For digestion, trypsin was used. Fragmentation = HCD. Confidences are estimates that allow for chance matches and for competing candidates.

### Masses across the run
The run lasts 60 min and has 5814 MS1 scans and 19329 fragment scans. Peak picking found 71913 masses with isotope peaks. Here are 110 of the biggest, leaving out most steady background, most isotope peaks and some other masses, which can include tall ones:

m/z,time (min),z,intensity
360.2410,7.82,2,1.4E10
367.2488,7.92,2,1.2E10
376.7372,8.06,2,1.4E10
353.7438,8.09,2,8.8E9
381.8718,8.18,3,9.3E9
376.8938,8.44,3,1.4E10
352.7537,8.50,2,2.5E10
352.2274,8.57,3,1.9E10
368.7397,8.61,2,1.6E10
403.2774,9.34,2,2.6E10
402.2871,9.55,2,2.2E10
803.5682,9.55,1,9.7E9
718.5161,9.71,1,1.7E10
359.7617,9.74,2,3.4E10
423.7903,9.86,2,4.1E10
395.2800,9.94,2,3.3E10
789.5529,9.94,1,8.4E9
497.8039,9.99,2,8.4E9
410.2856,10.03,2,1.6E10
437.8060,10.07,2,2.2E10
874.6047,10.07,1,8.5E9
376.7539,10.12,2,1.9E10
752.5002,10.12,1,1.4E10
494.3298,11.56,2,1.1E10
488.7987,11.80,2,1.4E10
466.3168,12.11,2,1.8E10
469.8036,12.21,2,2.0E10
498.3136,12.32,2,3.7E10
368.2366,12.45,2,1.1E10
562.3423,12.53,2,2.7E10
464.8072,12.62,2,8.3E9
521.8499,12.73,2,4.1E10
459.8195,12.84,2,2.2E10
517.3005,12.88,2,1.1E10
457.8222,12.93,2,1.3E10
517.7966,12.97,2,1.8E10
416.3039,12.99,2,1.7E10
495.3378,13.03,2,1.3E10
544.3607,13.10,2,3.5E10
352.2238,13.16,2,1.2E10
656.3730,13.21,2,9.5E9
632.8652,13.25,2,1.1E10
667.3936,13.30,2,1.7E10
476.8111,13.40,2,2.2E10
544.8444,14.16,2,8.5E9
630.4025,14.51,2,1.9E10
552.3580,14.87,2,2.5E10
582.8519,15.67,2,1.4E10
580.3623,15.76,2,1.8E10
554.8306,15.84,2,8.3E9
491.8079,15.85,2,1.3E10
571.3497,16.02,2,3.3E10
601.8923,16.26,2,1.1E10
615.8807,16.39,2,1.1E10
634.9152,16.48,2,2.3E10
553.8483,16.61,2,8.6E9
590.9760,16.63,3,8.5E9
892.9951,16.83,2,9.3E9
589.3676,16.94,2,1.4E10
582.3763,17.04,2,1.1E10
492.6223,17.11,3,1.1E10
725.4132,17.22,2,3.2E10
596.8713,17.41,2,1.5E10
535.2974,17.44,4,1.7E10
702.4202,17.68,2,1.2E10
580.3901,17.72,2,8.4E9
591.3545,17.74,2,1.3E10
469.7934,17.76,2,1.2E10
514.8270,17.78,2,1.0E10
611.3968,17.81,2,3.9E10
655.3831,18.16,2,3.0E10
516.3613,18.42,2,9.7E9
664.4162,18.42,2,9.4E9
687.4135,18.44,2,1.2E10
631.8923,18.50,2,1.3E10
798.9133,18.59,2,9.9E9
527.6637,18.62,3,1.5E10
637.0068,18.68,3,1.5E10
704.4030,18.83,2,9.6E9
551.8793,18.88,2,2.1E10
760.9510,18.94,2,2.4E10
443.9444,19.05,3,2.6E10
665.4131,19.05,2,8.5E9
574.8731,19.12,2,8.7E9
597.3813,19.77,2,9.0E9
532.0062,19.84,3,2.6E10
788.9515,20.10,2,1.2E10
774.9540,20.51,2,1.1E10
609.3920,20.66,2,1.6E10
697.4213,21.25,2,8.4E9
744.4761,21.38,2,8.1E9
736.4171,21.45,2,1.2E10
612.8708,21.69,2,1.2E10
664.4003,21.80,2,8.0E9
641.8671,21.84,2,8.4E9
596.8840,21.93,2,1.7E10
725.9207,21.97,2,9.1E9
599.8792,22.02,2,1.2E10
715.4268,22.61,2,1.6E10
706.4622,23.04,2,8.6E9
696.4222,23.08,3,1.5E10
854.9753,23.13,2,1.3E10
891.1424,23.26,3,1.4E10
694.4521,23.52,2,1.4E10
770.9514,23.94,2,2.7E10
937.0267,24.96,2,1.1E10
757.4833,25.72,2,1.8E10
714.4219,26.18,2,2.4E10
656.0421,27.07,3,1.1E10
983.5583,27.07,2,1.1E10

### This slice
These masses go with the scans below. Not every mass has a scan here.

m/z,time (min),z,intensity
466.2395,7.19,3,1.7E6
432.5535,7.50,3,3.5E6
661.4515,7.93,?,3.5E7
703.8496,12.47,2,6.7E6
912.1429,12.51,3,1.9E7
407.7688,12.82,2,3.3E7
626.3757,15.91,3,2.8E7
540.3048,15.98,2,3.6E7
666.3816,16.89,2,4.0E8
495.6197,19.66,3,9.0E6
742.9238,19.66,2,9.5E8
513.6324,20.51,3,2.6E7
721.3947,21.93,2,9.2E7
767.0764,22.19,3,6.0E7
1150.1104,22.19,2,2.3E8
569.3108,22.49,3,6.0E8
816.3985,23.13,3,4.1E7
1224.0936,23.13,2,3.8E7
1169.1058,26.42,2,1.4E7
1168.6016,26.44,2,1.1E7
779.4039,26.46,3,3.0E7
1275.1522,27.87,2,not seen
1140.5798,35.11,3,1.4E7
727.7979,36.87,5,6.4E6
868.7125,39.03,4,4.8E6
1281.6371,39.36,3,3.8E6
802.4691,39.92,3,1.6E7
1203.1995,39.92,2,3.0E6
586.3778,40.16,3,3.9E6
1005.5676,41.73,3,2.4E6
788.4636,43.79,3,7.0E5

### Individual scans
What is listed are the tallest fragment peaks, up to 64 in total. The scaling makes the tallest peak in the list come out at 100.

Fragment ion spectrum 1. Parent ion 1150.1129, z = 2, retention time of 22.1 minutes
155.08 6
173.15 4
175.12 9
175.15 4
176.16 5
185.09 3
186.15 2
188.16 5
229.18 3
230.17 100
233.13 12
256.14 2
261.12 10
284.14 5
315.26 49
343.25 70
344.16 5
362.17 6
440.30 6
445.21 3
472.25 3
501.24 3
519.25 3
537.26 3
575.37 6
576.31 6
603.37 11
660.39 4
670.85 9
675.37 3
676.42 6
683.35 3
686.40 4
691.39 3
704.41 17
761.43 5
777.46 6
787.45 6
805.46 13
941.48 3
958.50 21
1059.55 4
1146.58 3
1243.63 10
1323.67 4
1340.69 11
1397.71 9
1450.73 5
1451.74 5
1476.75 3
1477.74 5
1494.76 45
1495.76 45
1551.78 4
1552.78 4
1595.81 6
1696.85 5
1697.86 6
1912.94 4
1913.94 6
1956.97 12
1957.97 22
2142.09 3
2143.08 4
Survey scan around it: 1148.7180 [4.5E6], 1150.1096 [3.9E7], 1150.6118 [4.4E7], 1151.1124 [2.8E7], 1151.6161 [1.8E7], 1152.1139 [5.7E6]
First choice: (tmt)-LPYTTPGPPSTPWVSNVTR
Probability: 99%
Other candidates: none
Labelled peaks:
ion	m/z
whole tag	230.17
b1	343.25
a1	315.26
y14 13C	1495.76
y14	1494.76
y18 13C	1957.97
y8	958.50
b4	704.41
b5	805.46
internal-PY-CO	233.13
y18	1956.97
y12	1340.69
b3	603.37
internal-PY	261.12
y11	1243.63
y13	1397.71
y12^2	670.85
y1	175.12
b5-H2O	787.45
a5	777.46
y5	576.31
a3	575.37
internal-PG	155.08
internal-PYT	362.17
y16 13C	1697.86
y15	1595.81
a4	676.42
b2	440.30
y14-NH3	1477.74
internal-PW	284.14
internal-PYT-H2O	344.16
y16	1696.85
b4-H2O	686.40
y9	1059.55
y12-NH3	1323.67
internal-PGPPST	537.26
y10	1146.58
y6	675.37
y8-NH3	941.48
y4-NH3	472.25
y14-H2O	1476.75
internal-PS	185.09
internal-PWVSNV	683.35
internal-PW-CO	256.14

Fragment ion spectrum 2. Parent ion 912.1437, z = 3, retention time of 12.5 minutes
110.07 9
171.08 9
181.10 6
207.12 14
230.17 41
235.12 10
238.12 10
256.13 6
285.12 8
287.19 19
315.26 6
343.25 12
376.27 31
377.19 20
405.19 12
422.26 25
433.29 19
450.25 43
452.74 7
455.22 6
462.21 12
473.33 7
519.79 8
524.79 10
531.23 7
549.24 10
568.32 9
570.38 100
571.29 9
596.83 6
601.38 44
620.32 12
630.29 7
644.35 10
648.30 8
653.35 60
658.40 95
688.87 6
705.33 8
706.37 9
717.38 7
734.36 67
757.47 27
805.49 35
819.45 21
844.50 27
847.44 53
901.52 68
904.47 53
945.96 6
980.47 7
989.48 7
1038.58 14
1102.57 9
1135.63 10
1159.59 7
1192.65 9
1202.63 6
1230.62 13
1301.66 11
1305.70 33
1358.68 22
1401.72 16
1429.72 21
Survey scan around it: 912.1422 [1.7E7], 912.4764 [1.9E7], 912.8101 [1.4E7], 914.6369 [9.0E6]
First choice: (tmt)-GYP(ox)GNIGPTGAAGAP(ox)GPHGSVGPAGK(tmt)
Probability: 75%
Other candidates: none
Labelled peaks:
ion	m/z
y5	658.40
y8	901.52
b5	734.36
y12^2	653.35
b6	847.44
b7	904.47
y4	601.38
b2	450.25
whole tag	230.17
y12	1305.70
y1	376.27
y6	757.47
y7	844.50
a2	422.26
b13	1358.68
a6	819.45
b14	1429.72
b1	287.19
y2	433.29
a14	1401.72
y9	1038.58
internal-PH-CO	207.12
b11	1230.62
internal-P(ox)GPHG	462.21
b4	620.32
internal-P(ox)GPH	405.19
b12	1301.66
internal-GPT-H2O	238.12
internal-P(ox)GPHGS	549.24
y10	1135.63
y12-H2O^2	644.35
internal-PH	235.12
y10^2	568.32
internal-P(ox)G	171.08
a5	706.37
b9	1102.57
y11	1192.65
H immonium	110.07
internal-P(ox)GN	285.12
y9^2	519.79
b10	1159.59
b20-H2O^2	980.47
b20^2	989.48
y14^2	717.38
a11	1202.63
y11^2	596.83
y13^2	688.87
b19^2	945.96
internal-P(ox)GNIG	455.22
internal-GPT	256.13

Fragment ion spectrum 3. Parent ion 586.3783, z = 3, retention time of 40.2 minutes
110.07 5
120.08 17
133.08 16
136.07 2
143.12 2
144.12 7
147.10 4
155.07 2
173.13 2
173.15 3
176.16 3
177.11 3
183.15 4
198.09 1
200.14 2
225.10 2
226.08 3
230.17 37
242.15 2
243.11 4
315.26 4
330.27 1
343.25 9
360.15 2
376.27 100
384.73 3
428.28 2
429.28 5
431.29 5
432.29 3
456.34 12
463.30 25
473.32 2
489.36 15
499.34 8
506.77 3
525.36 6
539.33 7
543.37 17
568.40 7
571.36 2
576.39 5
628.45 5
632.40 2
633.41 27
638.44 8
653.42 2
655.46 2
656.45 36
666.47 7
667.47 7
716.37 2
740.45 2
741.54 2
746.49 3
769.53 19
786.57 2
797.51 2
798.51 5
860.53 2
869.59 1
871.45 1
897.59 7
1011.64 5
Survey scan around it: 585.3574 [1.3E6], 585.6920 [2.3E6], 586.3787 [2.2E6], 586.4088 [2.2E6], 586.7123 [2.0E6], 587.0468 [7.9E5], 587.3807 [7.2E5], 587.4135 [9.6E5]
First choice: (tmt)-ILSLLQNLGISK(tmt)
Probability: 99%
Other candidates: none
Labelled peaks:
ion	m/z
y1	376.27
whole tag	230.17
b4	656.45
y4	633.41
y2	463.30
b5	769.53
b3	543.37
b2	456.34
b1	343.25
b4-H2O	638.44
b6	897.59
b3-H2O	525.36
y3	576.39
a4	628.45
b7	1011.64
a1	315.26
internal-QN	243.11
y5	746.49
y6	860.53
a5	741.54
internal-LQ	242.15
a6	869.59

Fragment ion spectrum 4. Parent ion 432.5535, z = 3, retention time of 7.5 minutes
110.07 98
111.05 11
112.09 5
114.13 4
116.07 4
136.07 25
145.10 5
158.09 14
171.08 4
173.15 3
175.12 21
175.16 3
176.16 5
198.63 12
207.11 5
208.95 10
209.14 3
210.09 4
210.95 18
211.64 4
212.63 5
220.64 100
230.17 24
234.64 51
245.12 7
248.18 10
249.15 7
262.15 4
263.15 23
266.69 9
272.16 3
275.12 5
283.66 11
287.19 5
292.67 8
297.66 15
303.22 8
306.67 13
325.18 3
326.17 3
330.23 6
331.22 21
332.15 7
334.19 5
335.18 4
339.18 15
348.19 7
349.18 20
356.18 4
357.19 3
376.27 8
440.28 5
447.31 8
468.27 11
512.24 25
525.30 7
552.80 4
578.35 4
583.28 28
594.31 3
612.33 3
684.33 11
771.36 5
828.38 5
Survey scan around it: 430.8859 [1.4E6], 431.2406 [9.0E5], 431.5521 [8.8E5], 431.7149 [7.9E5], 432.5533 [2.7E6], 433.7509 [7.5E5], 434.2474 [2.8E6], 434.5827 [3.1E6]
First choice: (tmt)-THGSTAYSSR
Probability: 99%
Other candidates: none
Labelled peaks:
ion	m/z
H immonium	110.07
b2^2	234.64
y5	583.28
y4	512.24
Y immonium	136.07
whole tag	230.17
b3^2	263.15
b1	331.22
y1	175.12
y3	349.18
b4-H2O^2	297.66
y1-NH3	158.09
b4^2	306.67
y6	684.33
b2	468.27
a1	303.22
y2-NH3	245.12
b3	525.30
b5-H2O^2	348.19
y3-NH3	332.15
y8	828.38
y7	771.36
R-NH3 immonium	112.09
a2	440.28
y2	262.15
b5^2	357.19
b4-H2O	594.31
b4	612.33

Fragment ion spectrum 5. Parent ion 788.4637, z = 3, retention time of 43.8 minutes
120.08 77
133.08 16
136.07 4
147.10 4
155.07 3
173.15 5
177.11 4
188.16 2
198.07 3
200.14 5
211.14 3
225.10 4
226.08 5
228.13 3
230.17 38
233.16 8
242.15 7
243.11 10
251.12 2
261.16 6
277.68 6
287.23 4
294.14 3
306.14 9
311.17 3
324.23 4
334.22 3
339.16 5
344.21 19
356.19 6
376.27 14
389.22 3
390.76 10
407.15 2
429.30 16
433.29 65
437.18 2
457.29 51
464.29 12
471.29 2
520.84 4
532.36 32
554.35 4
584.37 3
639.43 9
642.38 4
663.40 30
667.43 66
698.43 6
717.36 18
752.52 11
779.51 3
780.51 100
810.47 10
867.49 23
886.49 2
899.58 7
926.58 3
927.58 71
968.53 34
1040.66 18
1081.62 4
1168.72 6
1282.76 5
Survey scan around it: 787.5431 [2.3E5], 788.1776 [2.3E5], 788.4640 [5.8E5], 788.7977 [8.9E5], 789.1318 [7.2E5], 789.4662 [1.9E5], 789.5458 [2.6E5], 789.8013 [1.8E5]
First choice: (tmt)-NIPLLFLQNITGFMVGK(tmt)
Probability: 99%
Other candidates: none
Labelled peaks:
ion	m/z
b5	780.51
F immonium	120.08
b6	927.58
b4	667.43
y2	433.29
b2	457.29
whole tag	230.17
y7	968.53
y3	532.36
y4	663.40
y6	867.49
b1	344.21
b7	1040.66
a2	429.30
y1	376.27
a5	752.52
y5	810.47
internal-QN	243.11
internal-TGF	306.14
a4	639.43
internal-LF-CO	233.16
internal-LQ	242.15
a6	899.58
internal-LF	261.16
b8	1168.72
internal-LQN	356.19
b9	1282.76
internal-NI-CO	200.14
y8	1081.62
b3	554.35
internal-IPL	324.23
internal-NI	228.13
internal-PLLFL	584.37
internal-IP	211.14
internal-FLQ	389.22
internal-TGFM	437.18
internal-PLLF	471.29

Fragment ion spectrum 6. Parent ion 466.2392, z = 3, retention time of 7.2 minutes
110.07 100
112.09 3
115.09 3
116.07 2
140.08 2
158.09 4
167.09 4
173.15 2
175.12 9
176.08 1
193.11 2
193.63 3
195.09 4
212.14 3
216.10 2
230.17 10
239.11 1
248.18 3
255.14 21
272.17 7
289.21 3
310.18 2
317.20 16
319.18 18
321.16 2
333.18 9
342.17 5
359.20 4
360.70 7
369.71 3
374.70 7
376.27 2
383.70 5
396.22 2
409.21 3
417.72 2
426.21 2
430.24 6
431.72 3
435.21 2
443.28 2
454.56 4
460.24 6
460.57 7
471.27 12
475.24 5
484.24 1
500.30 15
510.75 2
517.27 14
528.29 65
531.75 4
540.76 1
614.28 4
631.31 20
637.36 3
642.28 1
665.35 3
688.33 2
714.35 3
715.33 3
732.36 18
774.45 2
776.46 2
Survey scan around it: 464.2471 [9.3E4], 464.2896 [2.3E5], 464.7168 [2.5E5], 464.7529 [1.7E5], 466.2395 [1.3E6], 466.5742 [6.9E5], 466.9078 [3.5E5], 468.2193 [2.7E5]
First choice: (tmt)-SPGGHTNSASPR
Probability: 99%
Other candidates: none
Labelled peaks:
ion	m/z
H immonium	110.07
b4	528.29
y2-NH3	255.14
y6	631.31
y7	732.36
b1	317.20
a4	500.30
y5	517.27
b3	471.27
whole tag	230.17
b5^2	333.18
y1	175.12
precursor-H2O^3 13C	460.57
y2	272.17
b6-H2O^2	374.70
precursor-H2O^3	460.24
y4	430.24
b6^2	383.70
y3-NH3	342.17
b8-H2O^2	475.24
internal-GH-CO	167.09
y6-NH3	614.28
y1-NH3	158.09
y3	359.20
internal-GH	195.09
y11-H2O^2	531.75
b5	665.35
a5	637.36
R-NH3 immonium	112.09
a1	289.21
y7-H2O	714.35
y7-NH3	715.33
b7-H2O^2	431.72
y8-H2O^2	426.21
internal-TN	216.10
a3	443.28
y8^2	435.21
b9-H2O^2	510.75
internal-HT	239.11
y11^2	540.76
b8^2	484.24

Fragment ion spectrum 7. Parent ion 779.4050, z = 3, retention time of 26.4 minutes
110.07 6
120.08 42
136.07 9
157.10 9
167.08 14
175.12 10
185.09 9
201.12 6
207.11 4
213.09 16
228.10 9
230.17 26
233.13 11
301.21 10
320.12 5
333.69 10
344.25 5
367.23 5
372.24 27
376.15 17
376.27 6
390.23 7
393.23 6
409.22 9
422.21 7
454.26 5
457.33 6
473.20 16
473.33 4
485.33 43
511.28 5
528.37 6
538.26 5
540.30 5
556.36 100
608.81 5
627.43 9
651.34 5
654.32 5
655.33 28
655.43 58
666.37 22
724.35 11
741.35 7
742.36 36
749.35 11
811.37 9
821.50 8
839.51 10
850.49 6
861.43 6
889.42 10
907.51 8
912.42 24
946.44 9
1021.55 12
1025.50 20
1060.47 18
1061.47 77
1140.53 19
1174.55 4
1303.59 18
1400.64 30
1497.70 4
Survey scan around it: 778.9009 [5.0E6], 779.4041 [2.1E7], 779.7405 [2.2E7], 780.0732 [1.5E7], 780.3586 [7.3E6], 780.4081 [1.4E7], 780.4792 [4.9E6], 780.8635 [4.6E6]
First choice: (tmt)-AAIAVPSPPYDITC(cam)LESFR
Probability: 99%
Other candidates: none
Labelled peaks:
ion	m/z
b4	556.36
b5	655.43
b3	485.33
F immonium	120.08
y11	1400.64
b2	372.24
whole tag	230.17
y7	912.42
y8	1025.50
y9	1140.53
y10	1303.59
internal-PYD	376.15
internal-PPYD	473.20
internal-PS-H2O	167.08
y12^2	749.35
b7	839.51
b1	301.21
y1	175.12
y6	811.37
y3	409.22
internal-PS	185.09
Y immonium	136.07
internal-PS-CO	157.10
a5	627.43
b7-H2O	821.50
a3	457.33
a4	528.37
a2	344.25
y4	538.26
y5	651.34
y12	1497.70

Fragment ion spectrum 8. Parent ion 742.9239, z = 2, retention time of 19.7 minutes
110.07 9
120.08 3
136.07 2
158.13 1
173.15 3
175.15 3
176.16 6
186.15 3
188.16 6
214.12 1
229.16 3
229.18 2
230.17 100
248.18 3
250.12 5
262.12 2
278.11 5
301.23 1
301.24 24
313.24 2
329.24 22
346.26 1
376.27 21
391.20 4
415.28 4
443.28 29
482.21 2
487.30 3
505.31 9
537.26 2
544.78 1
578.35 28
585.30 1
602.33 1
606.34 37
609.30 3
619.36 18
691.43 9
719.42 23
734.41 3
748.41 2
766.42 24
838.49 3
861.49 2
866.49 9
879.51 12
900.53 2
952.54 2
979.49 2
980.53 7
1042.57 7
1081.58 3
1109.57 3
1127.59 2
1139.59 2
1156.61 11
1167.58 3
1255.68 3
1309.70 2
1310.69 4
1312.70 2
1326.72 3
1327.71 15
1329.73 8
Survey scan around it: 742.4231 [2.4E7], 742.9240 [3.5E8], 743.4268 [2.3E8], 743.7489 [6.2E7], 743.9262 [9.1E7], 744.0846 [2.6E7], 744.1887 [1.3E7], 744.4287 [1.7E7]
First choice: (tmt)-VNYIFNEK(tmt)
Probability: 99%
Other candidates: none
Labelled peaks:
ion	m/z
whole tag	230.17
b3	606.34
b2	443.28
a3	578.35
y4	766.42
a1	301.24
b4	719.42
b1	329.24
y1	376.27
y3	619.36
y5	879.51
y7	1156.61
a4	691.43
b5	866.49
y2	505.31
y6	1042.57
b6	980.53
internal-NY-CO	250.12
internal-NY	278.11
a2	415.28
internal-NYI	391.20
a5	838.49
b7	1109.57
precursor-NH3^2	734.41
a7	1081.58
F immonium	120.08
y2-H2O	487.30
Y immonium	136.07
a6	952.54
y5-H2O	861.49
y7-NH3	1139.59
internal-FN	262.12
y4-H2O	748.41
y3-NH3	602.33

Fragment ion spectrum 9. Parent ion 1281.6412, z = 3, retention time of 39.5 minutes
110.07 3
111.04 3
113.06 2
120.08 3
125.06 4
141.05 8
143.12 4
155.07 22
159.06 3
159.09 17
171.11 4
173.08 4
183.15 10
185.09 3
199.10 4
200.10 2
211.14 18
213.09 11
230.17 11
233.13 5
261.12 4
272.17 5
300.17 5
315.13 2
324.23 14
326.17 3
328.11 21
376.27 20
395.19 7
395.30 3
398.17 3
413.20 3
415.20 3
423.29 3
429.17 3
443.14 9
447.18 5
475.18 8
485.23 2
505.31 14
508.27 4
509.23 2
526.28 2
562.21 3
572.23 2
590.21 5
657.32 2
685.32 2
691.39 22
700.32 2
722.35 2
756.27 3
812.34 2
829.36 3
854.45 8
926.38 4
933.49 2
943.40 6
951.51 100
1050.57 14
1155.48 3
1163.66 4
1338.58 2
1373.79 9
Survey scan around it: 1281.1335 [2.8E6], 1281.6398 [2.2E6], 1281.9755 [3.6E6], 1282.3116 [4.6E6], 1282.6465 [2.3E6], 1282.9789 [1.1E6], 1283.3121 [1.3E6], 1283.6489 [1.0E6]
First choice: AVAQDNTENPDLSIIWIDPDDFPLLVPYWEK(tmt)
Probability: 90%
Other candidates: none
Labelled peaks:
ion	m/z
y5	951.51
y3	691.39
internal-DPD	328.11
y1	376.27
internal-PL	211.14
W immonium	159.09
y2	505.31
y6	1050.57
internal-PLL	324.23
whole tag	230.17
internal-PD	213.09
internal-PL-CO	183.15
internal-DPDD	443.14
y9	1373.79
internal-PDDF	475.18
y4	854.45
b9	943.40
internal-IW	300.17
internal-IW-CO	272.17
internal-PY-CO	233.13
b2	171.11
internal-PY	261.12
a2	143.12
y7	1163.66
b9-NH3	926.38
internal-PDL	326.17
internal-PLLV	423.29
internal-WID	415.20
F immonium	120.08
internal-PDLS	413.20
b8	829.36
internal-PD-CO	185.09
b11	1155.48
internal-AQDN	429.17
internal-PDLSI	526.28
internal-PDDFP	572.23
internal-AQ	200.10
y5-H2O	933.49
internal-PDDFPL	685.32
b8-NH3	812.34
internal-AQD	315.13
b5	485.23
b7	700.32

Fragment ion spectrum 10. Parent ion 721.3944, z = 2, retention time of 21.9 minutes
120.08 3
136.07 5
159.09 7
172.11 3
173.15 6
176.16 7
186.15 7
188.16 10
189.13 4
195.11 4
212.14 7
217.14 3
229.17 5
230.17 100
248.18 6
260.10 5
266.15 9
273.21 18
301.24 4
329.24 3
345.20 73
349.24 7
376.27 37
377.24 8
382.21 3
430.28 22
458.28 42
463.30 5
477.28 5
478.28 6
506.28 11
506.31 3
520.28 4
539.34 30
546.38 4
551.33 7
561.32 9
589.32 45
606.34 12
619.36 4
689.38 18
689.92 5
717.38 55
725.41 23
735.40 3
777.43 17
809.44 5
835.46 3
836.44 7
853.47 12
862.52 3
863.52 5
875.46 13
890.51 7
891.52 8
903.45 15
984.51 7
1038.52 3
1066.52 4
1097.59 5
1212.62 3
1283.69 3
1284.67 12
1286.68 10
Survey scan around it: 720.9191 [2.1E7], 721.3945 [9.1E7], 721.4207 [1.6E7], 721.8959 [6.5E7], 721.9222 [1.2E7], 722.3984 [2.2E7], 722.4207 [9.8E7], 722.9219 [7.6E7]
First choice: (tmt)-DLMQWYK(tmt)
Probability: 99%
Other candidates: none
Labelled peaks:
ion	m/z
whole tag	230.17
b1	345.20
b4	717.38
b3	589.32
b2	458.28
y1	376.27
y2	539.34
y3	725.41
a2	430.28
a4	689.38
b5	903.45
a5	875.46
y4	853.47
a3	561.32
y5	984.51
y4-NH3	836.44
W immonium	159.09
internal-MQ	260.10
y6	1097.59
Y immonium	136.07
b6	1066.52
y4-H2O	835.46
a6	1038.52

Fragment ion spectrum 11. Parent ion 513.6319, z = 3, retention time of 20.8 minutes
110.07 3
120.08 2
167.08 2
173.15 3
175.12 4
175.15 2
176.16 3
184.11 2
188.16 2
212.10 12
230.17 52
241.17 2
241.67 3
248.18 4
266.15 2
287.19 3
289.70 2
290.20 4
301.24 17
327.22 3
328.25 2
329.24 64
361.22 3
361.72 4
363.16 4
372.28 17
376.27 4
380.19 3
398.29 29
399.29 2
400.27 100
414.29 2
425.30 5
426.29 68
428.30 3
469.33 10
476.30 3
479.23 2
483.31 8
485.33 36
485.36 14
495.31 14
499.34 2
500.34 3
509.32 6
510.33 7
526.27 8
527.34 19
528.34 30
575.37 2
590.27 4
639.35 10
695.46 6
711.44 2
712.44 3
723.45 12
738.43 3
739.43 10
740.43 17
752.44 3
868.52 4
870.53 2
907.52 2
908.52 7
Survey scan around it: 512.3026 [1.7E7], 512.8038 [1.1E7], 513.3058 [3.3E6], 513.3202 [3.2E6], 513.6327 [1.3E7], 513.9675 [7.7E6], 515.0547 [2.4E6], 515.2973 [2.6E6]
First choice: unassigned

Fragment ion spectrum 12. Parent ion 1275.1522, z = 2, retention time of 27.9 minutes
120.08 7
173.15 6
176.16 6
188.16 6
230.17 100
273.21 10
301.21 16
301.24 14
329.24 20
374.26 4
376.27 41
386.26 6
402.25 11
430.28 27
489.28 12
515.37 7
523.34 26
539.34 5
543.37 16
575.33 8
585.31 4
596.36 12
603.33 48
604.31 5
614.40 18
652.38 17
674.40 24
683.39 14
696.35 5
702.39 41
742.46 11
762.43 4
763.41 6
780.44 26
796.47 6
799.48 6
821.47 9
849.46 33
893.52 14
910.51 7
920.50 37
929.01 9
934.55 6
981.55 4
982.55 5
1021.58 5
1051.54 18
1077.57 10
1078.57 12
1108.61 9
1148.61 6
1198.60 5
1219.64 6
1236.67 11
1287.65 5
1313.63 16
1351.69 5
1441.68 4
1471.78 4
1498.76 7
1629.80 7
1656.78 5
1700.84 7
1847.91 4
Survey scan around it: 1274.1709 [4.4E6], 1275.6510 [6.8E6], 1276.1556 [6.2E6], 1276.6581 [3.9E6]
First choice: (tmt)-ATSNVFAMFDQSQIQEFK(tmt)
Probability: 99%
Other candidates: none
Labelled peaks:
ion	m/z
whole tag	230.17
b4	603.33
b5	702.39
y1	376.27
b7	920.50
b6	849.46
y4	780.44
y2	523.34
a5	674.40
b8	1051.54
y3	652.38
b10	1313.63
b1	301.21
y5	893.52
b3	489.28
y8	1236.67
b2	402.25
a1	273.21
y7	1108.61
a6	821.47
a4	575.33
y10	1498.76
y12	1700.84
y11	1629.80
F immonium	120.08
y4-NH3	763.41
y8-NH3	1219.64
y9	1351.69
b9	1198.60
y6	1021.58
b13	1656.78
a2	374.26
y4-H2O	762.43
b4-H2O	585.31
b11	1441.68
y13	1847.91
Probable co-eluting peptide: (tmt)-VTIAQGYDALSSMANISGYK(tmt), 2+, precursor 1274.17. Ions: b2 430.28, y2 539.34, b3 543.37, y3 596.36, b4 614.40, y4 683.39, b5 742.46, y5 796.47, b6 799.48, y6 910.51, y7 981.55, b8 1077.57, b9 1148.61

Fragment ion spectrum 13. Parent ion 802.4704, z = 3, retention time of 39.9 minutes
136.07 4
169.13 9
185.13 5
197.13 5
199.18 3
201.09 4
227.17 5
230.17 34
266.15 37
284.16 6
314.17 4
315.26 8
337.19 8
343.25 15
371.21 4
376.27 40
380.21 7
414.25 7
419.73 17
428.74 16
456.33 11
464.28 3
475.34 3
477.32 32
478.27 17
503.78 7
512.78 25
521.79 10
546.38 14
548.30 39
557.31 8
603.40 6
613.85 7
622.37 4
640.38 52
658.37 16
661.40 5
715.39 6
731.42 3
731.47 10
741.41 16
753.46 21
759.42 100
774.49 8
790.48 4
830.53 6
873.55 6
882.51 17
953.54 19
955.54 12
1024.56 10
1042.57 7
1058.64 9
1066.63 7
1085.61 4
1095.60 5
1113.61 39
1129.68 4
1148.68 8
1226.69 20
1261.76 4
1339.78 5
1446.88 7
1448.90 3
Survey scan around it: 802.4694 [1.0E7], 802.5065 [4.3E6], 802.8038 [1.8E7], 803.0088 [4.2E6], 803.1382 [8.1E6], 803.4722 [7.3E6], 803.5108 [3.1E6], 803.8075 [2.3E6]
First choice: (tmt)-PSPFTPVSALLLAEIYTK(tmt)
Probability: 99%
Other candidates: none
Labelled peaks:
ion	m/z
b5	759.42
y3	640.38
y1	376.27
b9	1113.61
internal-PVS-H2O	266.15
whole tag	230.17
y2	477.32
y4	753.46
b10	1226.69
y6	953.54
y5	882.51
b5-H2O	741.41
b4	658.37
b7	955.54
b8-H2O	1024.56
internal-PV-CO	169.13
b8	1042.57
y7	1066.63
b2	414.25
internal-PVS	284.16
internal-PV	197.13
b11	1339.78
b9-H2O	1095.60
internal-AL	185.13
internal-LL	227.17
a9	1085.61
internal-AE	201.09
internal-LAE	314.17
Y immonium	136.07
y3-H2O	622.37
a5	731.42
internal-LL-CO	199.18

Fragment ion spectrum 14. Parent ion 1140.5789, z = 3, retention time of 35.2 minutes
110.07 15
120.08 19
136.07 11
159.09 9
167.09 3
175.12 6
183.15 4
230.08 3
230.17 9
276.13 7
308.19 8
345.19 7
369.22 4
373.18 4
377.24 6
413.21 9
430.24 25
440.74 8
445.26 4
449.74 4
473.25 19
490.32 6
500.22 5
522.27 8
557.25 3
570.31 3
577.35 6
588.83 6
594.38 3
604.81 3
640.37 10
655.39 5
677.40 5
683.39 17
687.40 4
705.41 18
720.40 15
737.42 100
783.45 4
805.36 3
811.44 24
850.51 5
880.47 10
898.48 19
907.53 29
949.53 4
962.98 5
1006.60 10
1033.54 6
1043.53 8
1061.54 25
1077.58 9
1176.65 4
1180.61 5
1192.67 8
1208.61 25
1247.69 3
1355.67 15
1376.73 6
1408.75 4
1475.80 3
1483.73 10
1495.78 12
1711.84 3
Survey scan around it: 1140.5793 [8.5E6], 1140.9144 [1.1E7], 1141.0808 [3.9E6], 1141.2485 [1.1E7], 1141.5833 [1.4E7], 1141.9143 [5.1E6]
First choice: (tmt)-DQPLQSYFFQLDNVSSEWVGLPPLPSAR
Probability: 99%
Other candidates: none
Labelled peaks:
ion	m/z
y7	737.42
y9	907.53
b8	1208.61
b7	1061.54
y4	430.24
b5	811.44
F immonium	120.08
b2	473.25
b6	898.48
b4	683.39
y7-NH3	720.40
b9	1355.67
y14	1495.78
Y immonium	136.07
b10	1483.73
y10	1006.60
y6	640.37
b6-H2O	880.47
y4-NH3	413.21
W immonium	159.09
whole tag	230.17
y11	1192.67
internal-LPP	308.19
b7-H2O	1043.53
internal-FQ	276.13
b1	345.19
a7	1033.54
y1	175.12
a8	1180.61
a4	655.39
y8	850.51
y7^2	369.22
a5	783.45
y13	1408.75
a2	445.26
b12	1711.84
b3	570.31
internal-DN	230.08

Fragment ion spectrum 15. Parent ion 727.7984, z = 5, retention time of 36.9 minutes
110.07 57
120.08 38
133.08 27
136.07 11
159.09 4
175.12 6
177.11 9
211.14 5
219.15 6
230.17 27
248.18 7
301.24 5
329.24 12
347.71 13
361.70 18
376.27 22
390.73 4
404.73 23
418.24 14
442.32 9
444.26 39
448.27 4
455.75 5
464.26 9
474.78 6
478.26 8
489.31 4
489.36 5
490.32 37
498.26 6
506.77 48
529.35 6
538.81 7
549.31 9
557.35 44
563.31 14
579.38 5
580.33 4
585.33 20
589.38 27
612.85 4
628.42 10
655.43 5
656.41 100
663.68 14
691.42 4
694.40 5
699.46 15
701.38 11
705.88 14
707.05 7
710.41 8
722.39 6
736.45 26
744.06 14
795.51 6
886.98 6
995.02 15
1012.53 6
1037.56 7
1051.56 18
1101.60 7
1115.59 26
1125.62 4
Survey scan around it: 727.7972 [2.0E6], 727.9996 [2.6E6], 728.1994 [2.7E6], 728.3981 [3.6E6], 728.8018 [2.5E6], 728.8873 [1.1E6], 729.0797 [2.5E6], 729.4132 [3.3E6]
First choice: (tmt)-AFHHLLQTLNRPDSELQLNTGNGLFVNK(tmt)
Probability: 99%
Other candidates: none
Labelled peaks:
ion	m/z
H immonium	110.07
F immonium	120.08
y2	490.32
whole tag	230.17
y3	589.38
y4	736.45
b17^2	1115.59
y1	376.27
b3	585.33
b16^2	1051.56
b4^2	361.70
b15^2	995.02
b5^2	418.24
b15^3	663.68
b17^3	744.06
b16^3	701.38
b7^2	538.81
b13^2	886.98
b6^2	474.78
b4	722.39
b2	448.27
b8-H2O^2	580.33

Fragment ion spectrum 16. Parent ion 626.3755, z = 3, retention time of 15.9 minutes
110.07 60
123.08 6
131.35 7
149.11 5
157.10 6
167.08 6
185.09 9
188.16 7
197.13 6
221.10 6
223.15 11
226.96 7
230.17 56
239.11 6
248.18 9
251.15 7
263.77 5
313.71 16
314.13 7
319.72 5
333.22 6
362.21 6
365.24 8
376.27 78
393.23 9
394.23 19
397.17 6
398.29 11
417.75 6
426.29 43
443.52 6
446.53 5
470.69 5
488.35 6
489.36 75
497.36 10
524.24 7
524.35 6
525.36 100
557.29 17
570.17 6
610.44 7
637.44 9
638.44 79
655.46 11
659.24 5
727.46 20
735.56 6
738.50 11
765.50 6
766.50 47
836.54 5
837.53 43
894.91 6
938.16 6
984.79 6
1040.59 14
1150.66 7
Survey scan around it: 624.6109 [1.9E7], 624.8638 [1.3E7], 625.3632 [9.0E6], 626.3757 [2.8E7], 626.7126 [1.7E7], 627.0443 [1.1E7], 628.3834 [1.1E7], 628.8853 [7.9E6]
First choice: (tmt)-PVVIQAPSETHIK(tmt)
Probability: 99%
Other candidates: none
Labelled peaks:
ion	m/z
b3	525.36
b4	638.44
y1	376.27
y2	489.36
H immonium	110.07
whole tag	230.17
b5	766.50
b6	837.53
b2	426.29
y4	727.46
y3^2	313.71
y7	1040.59
a2	398.29
a5	738.50
internal-HI-CO	223.15
a3	497.36
internal-PS	185.09
a4	610.44
b9	1150.66
internal-HI	251.15
internal-PSE	314.13
internal-PS-H2O	167.08
internal-PS-CO	157.10
internal-TH	239.11
internal-TH-H2O	221.10

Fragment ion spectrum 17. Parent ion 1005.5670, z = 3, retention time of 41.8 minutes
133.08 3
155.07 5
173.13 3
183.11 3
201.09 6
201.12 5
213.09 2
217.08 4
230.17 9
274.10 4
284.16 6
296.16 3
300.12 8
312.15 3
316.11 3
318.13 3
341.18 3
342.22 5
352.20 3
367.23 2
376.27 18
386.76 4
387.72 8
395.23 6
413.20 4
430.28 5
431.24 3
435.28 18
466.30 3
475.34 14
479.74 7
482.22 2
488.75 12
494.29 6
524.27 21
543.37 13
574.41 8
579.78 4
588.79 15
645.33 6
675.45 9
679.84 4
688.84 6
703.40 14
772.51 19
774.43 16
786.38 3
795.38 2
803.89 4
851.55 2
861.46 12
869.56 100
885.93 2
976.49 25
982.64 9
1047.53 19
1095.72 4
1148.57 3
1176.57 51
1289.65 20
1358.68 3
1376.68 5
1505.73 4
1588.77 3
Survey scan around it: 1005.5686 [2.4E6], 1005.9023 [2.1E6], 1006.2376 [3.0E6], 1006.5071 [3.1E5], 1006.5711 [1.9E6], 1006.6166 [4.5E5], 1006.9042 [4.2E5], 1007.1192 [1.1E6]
First choice: (tmt)-SLLC(cam)ASDAELSETLSLLLPPTVVK(tmt)
Probability: 99%
Other candidates: none
Labelled peaks:
ion	m/z
y6	869.56
b9	1176.57
b7	976.49
b10	1289.65
b8	1047.53
y5	772.51
y1	376.27
y6^2	435.28
b5	774.43
y2	475.34
b4	703.40
b3	543.37
b6	861.46
y7	982.64
whole tag	230.17
y4	675.45
y3	574.41
internal-SET-H2O	300.12
internal-PPTV	395.23
internal-AE	201.09
internal-PPTVV	494.29
b11	1376.68
internal-LS	201.12
b2	430.28
b12	1505.73
internal-SE	217.08
y8	1095.72
internal-ASD	274.10
y5^2	386.76
a9	1148.57
b13-H2O	1588.77
internal-SET	318.13
b11-H2O	1358.68
internal-DAE	316.11
internal-PPT	296.16
internal-LS-CO	173.13
internal-LS-H2O	183.11
y6-H2O	851.55

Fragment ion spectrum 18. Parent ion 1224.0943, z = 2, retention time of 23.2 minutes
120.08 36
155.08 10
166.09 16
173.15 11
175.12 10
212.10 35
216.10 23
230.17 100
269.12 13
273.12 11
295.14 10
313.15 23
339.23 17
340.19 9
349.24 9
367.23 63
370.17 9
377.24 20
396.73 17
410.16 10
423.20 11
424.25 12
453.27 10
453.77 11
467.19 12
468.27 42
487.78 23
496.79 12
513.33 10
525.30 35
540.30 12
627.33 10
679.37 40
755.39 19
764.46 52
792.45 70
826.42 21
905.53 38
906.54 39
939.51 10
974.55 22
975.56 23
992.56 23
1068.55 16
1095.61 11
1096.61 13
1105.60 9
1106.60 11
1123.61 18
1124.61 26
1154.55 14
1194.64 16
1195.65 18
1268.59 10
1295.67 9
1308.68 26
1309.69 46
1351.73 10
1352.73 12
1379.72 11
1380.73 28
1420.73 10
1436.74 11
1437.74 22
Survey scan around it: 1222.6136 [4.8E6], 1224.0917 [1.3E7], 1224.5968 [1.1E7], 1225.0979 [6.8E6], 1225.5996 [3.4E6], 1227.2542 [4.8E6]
First choice: (tmt)-HTGPGILSMANAGPNTNGSQFF
Probability: 99%
Other candidates: none
Labelled peaks:
ion	m/z
whole tag	230.17
b6	792.45
b1	367.23
a6	764.46
b2	468.27
b5	679.37
b7 13C	906.54
b7	905.53
F immonium	120.08
internal-GPG	212.10
b3	525.30
b11	1308.68
y2	313.15
b8-H2O 13C	975.56
b8	992.56
b8-H2O	974.55
b9	1123.61
b10 13C	1195.65
a1	339.23
b10	1194.64
y1	166.09
a9 13C	1096.61
internal-GPN	269.12
a12 13C	1352.73
b13	1436.74
b9-H2O 13C	1106.60
internal-TNG	273.12
y3-H2O	423.20
a9	1095.61
b12	1379.72
a12	1351.73
b9-H2O	1105.60
internal-GPNT	370.17

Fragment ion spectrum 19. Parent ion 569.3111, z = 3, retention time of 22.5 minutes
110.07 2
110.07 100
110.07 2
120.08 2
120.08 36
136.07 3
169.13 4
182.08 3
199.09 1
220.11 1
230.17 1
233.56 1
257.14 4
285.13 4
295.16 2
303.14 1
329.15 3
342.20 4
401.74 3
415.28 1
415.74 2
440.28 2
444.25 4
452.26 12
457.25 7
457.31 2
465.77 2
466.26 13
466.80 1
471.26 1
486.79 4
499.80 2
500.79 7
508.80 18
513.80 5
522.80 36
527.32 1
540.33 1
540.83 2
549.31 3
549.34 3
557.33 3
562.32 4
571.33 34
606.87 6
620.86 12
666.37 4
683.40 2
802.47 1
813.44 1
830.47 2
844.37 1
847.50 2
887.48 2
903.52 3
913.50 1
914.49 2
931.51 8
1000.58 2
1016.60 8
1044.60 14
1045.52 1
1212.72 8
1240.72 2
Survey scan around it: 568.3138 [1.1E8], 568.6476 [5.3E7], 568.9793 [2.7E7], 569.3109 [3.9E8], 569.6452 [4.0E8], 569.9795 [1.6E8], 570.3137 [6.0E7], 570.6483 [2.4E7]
First choice: no confident match

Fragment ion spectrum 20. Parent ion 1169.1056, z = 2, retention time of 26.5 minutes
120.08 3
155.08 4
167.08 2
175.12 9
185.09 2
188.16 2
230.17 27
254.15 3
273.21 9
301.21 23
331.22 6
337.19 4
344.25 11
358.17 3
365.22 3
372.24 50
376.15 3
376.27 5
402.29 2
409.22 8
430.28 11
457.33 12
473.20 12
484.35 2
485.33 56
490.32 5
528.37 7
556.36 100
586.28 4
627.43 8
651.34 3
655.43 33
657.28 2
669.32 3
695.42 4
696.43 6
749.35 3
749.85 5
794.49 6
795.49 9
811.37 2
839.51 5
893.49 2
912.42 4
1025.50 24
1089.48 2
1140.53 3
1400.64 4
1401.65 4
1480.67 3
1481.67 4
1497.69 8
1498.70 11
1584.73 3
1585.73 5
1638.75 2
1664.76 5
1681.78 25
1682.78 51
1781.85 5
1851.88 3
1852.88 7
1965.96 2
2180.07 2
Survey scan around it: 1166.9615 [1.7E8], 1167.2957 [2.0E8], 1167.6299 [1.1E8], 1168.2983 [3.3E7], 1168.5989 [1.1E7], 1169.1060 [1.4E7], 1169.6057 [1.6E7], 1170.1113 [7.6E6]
First choice: (tmt)-AAIAVPSPPYDITC(cam)LESFR isolated at M+1
Probability: 99%
Other candidates: none
Labelled peaks:
ion	m/z
b4	556.36
b3	485.33
y14 13C	1682.78
b2	372.24
b5	655.43
whole tag	230.17
y14	1681.78
y8	1025.50
b1	301.21
a3	457.33
internal-PPYD	473.20
y12 13C	1498.70
a2	344.25
a1	273.21
y1	175.12
y3	409.22
y12	1497.69
a5	627.43
a4	528.37
y16 13C	1852.88
y14-NH3	1664.76
y13 13C	1585.73
y12^2 13C	749.85
b7	839.51
y11 13C	1401.65
y12-NH3 13C	1481.67
y11	1400.64
internal-PPYDI	586.28
y7	912.42
F immonium	120.08
y12^2	749.35
internal-PYD	376.15
y12-NH3	1480.67
y9	1140.53
y5	651.34
y16	1851.88
y13	1584.73
internal-PPY	358.17
y6	811.37
internal-PS-H2O	167.08
internal-PS	185.09
internal-PSPPYD	657.28

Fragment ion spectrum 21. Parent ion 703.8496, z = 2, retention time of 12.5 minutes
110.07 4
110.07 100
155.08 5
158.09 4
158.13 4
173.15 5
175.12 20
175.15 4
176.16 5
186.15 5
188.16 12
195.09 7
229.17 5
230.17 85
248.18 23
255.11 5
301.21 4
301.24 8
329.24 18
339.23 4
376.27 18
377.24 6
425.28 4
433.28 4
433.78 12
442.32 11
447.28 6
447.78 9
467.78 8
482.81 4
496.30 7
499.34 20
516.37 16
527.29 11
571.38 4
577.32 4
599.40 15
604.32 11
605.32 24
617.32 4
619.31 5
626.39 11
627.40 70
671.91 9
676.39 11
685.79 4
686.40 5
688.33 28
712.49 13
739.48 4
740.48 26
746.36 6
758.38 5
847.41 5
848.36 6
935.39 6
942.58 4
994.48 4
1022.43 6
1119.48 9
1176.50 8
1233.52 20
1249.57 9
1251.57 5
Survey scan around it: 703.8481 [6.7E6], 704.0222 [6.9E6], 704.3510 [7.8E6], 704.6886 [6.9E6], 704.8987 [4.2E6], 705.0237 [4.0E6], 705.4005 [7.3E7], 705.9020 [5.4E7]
First choice: (tmt)-SWNETFHTR
Probability: 95%
Other candidates: none
Labelled peaks:
ion	m/z
H immonium	110.07
whole tag	230.17
y1	175.12
b4	746.36
b5	847.41
b3	617.32
y1-NH3	158.09
b6	994.48

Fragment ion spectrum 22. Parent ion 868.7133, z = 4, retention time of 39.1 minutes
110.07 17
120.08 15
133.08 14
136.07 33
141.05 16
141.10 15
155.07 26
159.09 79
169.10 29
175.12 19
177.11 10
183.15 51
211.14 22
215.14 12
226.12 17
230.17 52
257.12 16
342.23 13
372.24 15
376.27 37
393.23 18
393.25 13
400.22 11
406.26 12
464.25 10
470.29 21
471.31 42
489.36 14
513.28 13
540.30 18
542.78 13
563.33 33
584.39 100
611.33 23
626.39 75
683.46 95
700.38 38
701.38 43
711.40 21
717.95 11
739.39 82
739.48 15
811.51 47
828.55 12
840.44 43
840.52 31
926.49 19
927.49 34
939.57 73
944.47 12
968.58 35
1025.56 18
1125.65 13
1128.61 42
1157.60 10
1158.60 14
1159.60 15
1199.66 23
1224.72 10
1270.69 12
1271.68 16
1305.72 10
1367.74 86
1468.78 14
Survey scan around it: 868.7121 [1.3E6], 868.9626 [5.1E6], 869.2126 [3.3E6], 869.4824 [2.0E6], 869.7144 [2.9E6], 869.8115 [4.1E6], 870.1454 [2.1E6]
First choice: (tmt)-AAVLVQQWVSYADTELTPAAC(cam)GATLPALGLR
Probability: 99%
Other candidates: none
Labelled peaks:
ion	m/z
b4	584.39
b5	683.46
y14	1367.74
W immonium	159.09
y6	626.39
b7	939.57
whole tag	230.17
internal-LP-CO	183.15
b6	811.51
b3	471.31
y11	1128.61
y10	968.58
Y immonium	136.07
y8	840.52
internal-PA	169.10
y12	1199.66
internal-LP	211.14
y1	175.12
internal-QQ	257.12
y13 13C	1271.68
internal-PA-CO	141.10
b2	372.24
y7	739.48
y15	1468.78
b8	1125.65
internal-LT	215.14
y13	1270.69
b9	1224.72

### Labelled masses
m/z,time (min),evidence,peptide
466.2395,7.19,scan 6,(tmt)-SPGGHTNSASPR
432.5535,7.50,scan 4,(tmt)-THGSTAYSSR
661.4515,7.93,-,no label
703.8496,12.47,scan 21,(tmt)-SWNETFHTR
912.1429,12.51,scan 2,(tmt)-GYP(ox)GNIGPTGAAGAP(ox)GPHGSVGPAGK(tmt) (uncertain)
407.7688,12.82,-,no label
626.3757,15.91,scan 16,(tmt)-PVVIQAPSETHIK(tmt)
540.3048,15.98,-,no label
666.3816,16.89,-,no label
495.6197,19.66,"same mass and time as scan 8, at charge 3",(tmt)-VNYIFNEK(tmt)
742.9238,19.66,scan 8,(tmt)-VNYIFNEK(tmt)
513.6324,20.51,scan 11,no label
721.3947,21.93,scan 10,(tmt)-DLMQWYK(tmt)
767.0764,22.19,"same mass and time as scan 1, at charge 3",(tmt)-LPYTTPGPPSTPWVSNVTR
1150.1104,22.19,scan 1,(tmt)-LPYTTPGPPSTPWVSNVTR
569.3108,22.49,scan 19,no label
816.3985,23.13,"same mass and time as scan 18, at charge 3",(tmt)-HTGPGILSMANAGPNTNGSQFF
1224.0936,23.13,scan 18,(tmt)-HTGPGILSMANAGPNTNGSQFF
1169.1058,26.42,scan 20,(tmt)-AAIAVPSPPYDITC(cam)LESFR isolated at M+1
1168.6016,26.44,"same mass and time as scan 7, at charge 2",(tmt)-AAIAVPSPPYDITC(cam)LESFR
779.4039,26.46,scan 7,(tmt)-AAIAVPSPPYDITC(cam)LESFR
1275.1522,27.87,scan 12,(tmt)-ATSNVFAMFDQSQIQEFK(tmt)
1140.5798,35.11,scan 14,(tmt)-DQPLQSYFFQLDNVSSEWVGLPPLPSAR
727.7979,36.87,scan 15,(tmt)-AFHHLLQTLNRPDSELQLNTGNGLFVNK(tmt)
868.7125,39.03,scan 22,(tmt)-AAVLVQQWVSYADTELTPAAC(cam)GATLPALGLR
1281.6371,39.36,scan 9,AVAQDNTENPDLSIIWIDPDDFPLLVPYWEK(tmt)
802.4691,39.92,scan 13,(tmt)-PSPFTPVSALLLAEIYTK(tmt)
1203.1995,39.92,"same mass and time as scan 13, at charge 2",(tmt)-PSPFTPVSALLLAEIYTK(tmt)
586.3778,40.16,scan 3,(tmt)-ILSLLQNLGISK(tmt)
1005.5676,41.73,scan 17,(tmt)-SLLC(cam)ASDAELSETLSLLLPPTVVK(tmt)
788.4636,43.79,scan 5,(tmt)-NIPLLFLQNITGFMVGK(tmt)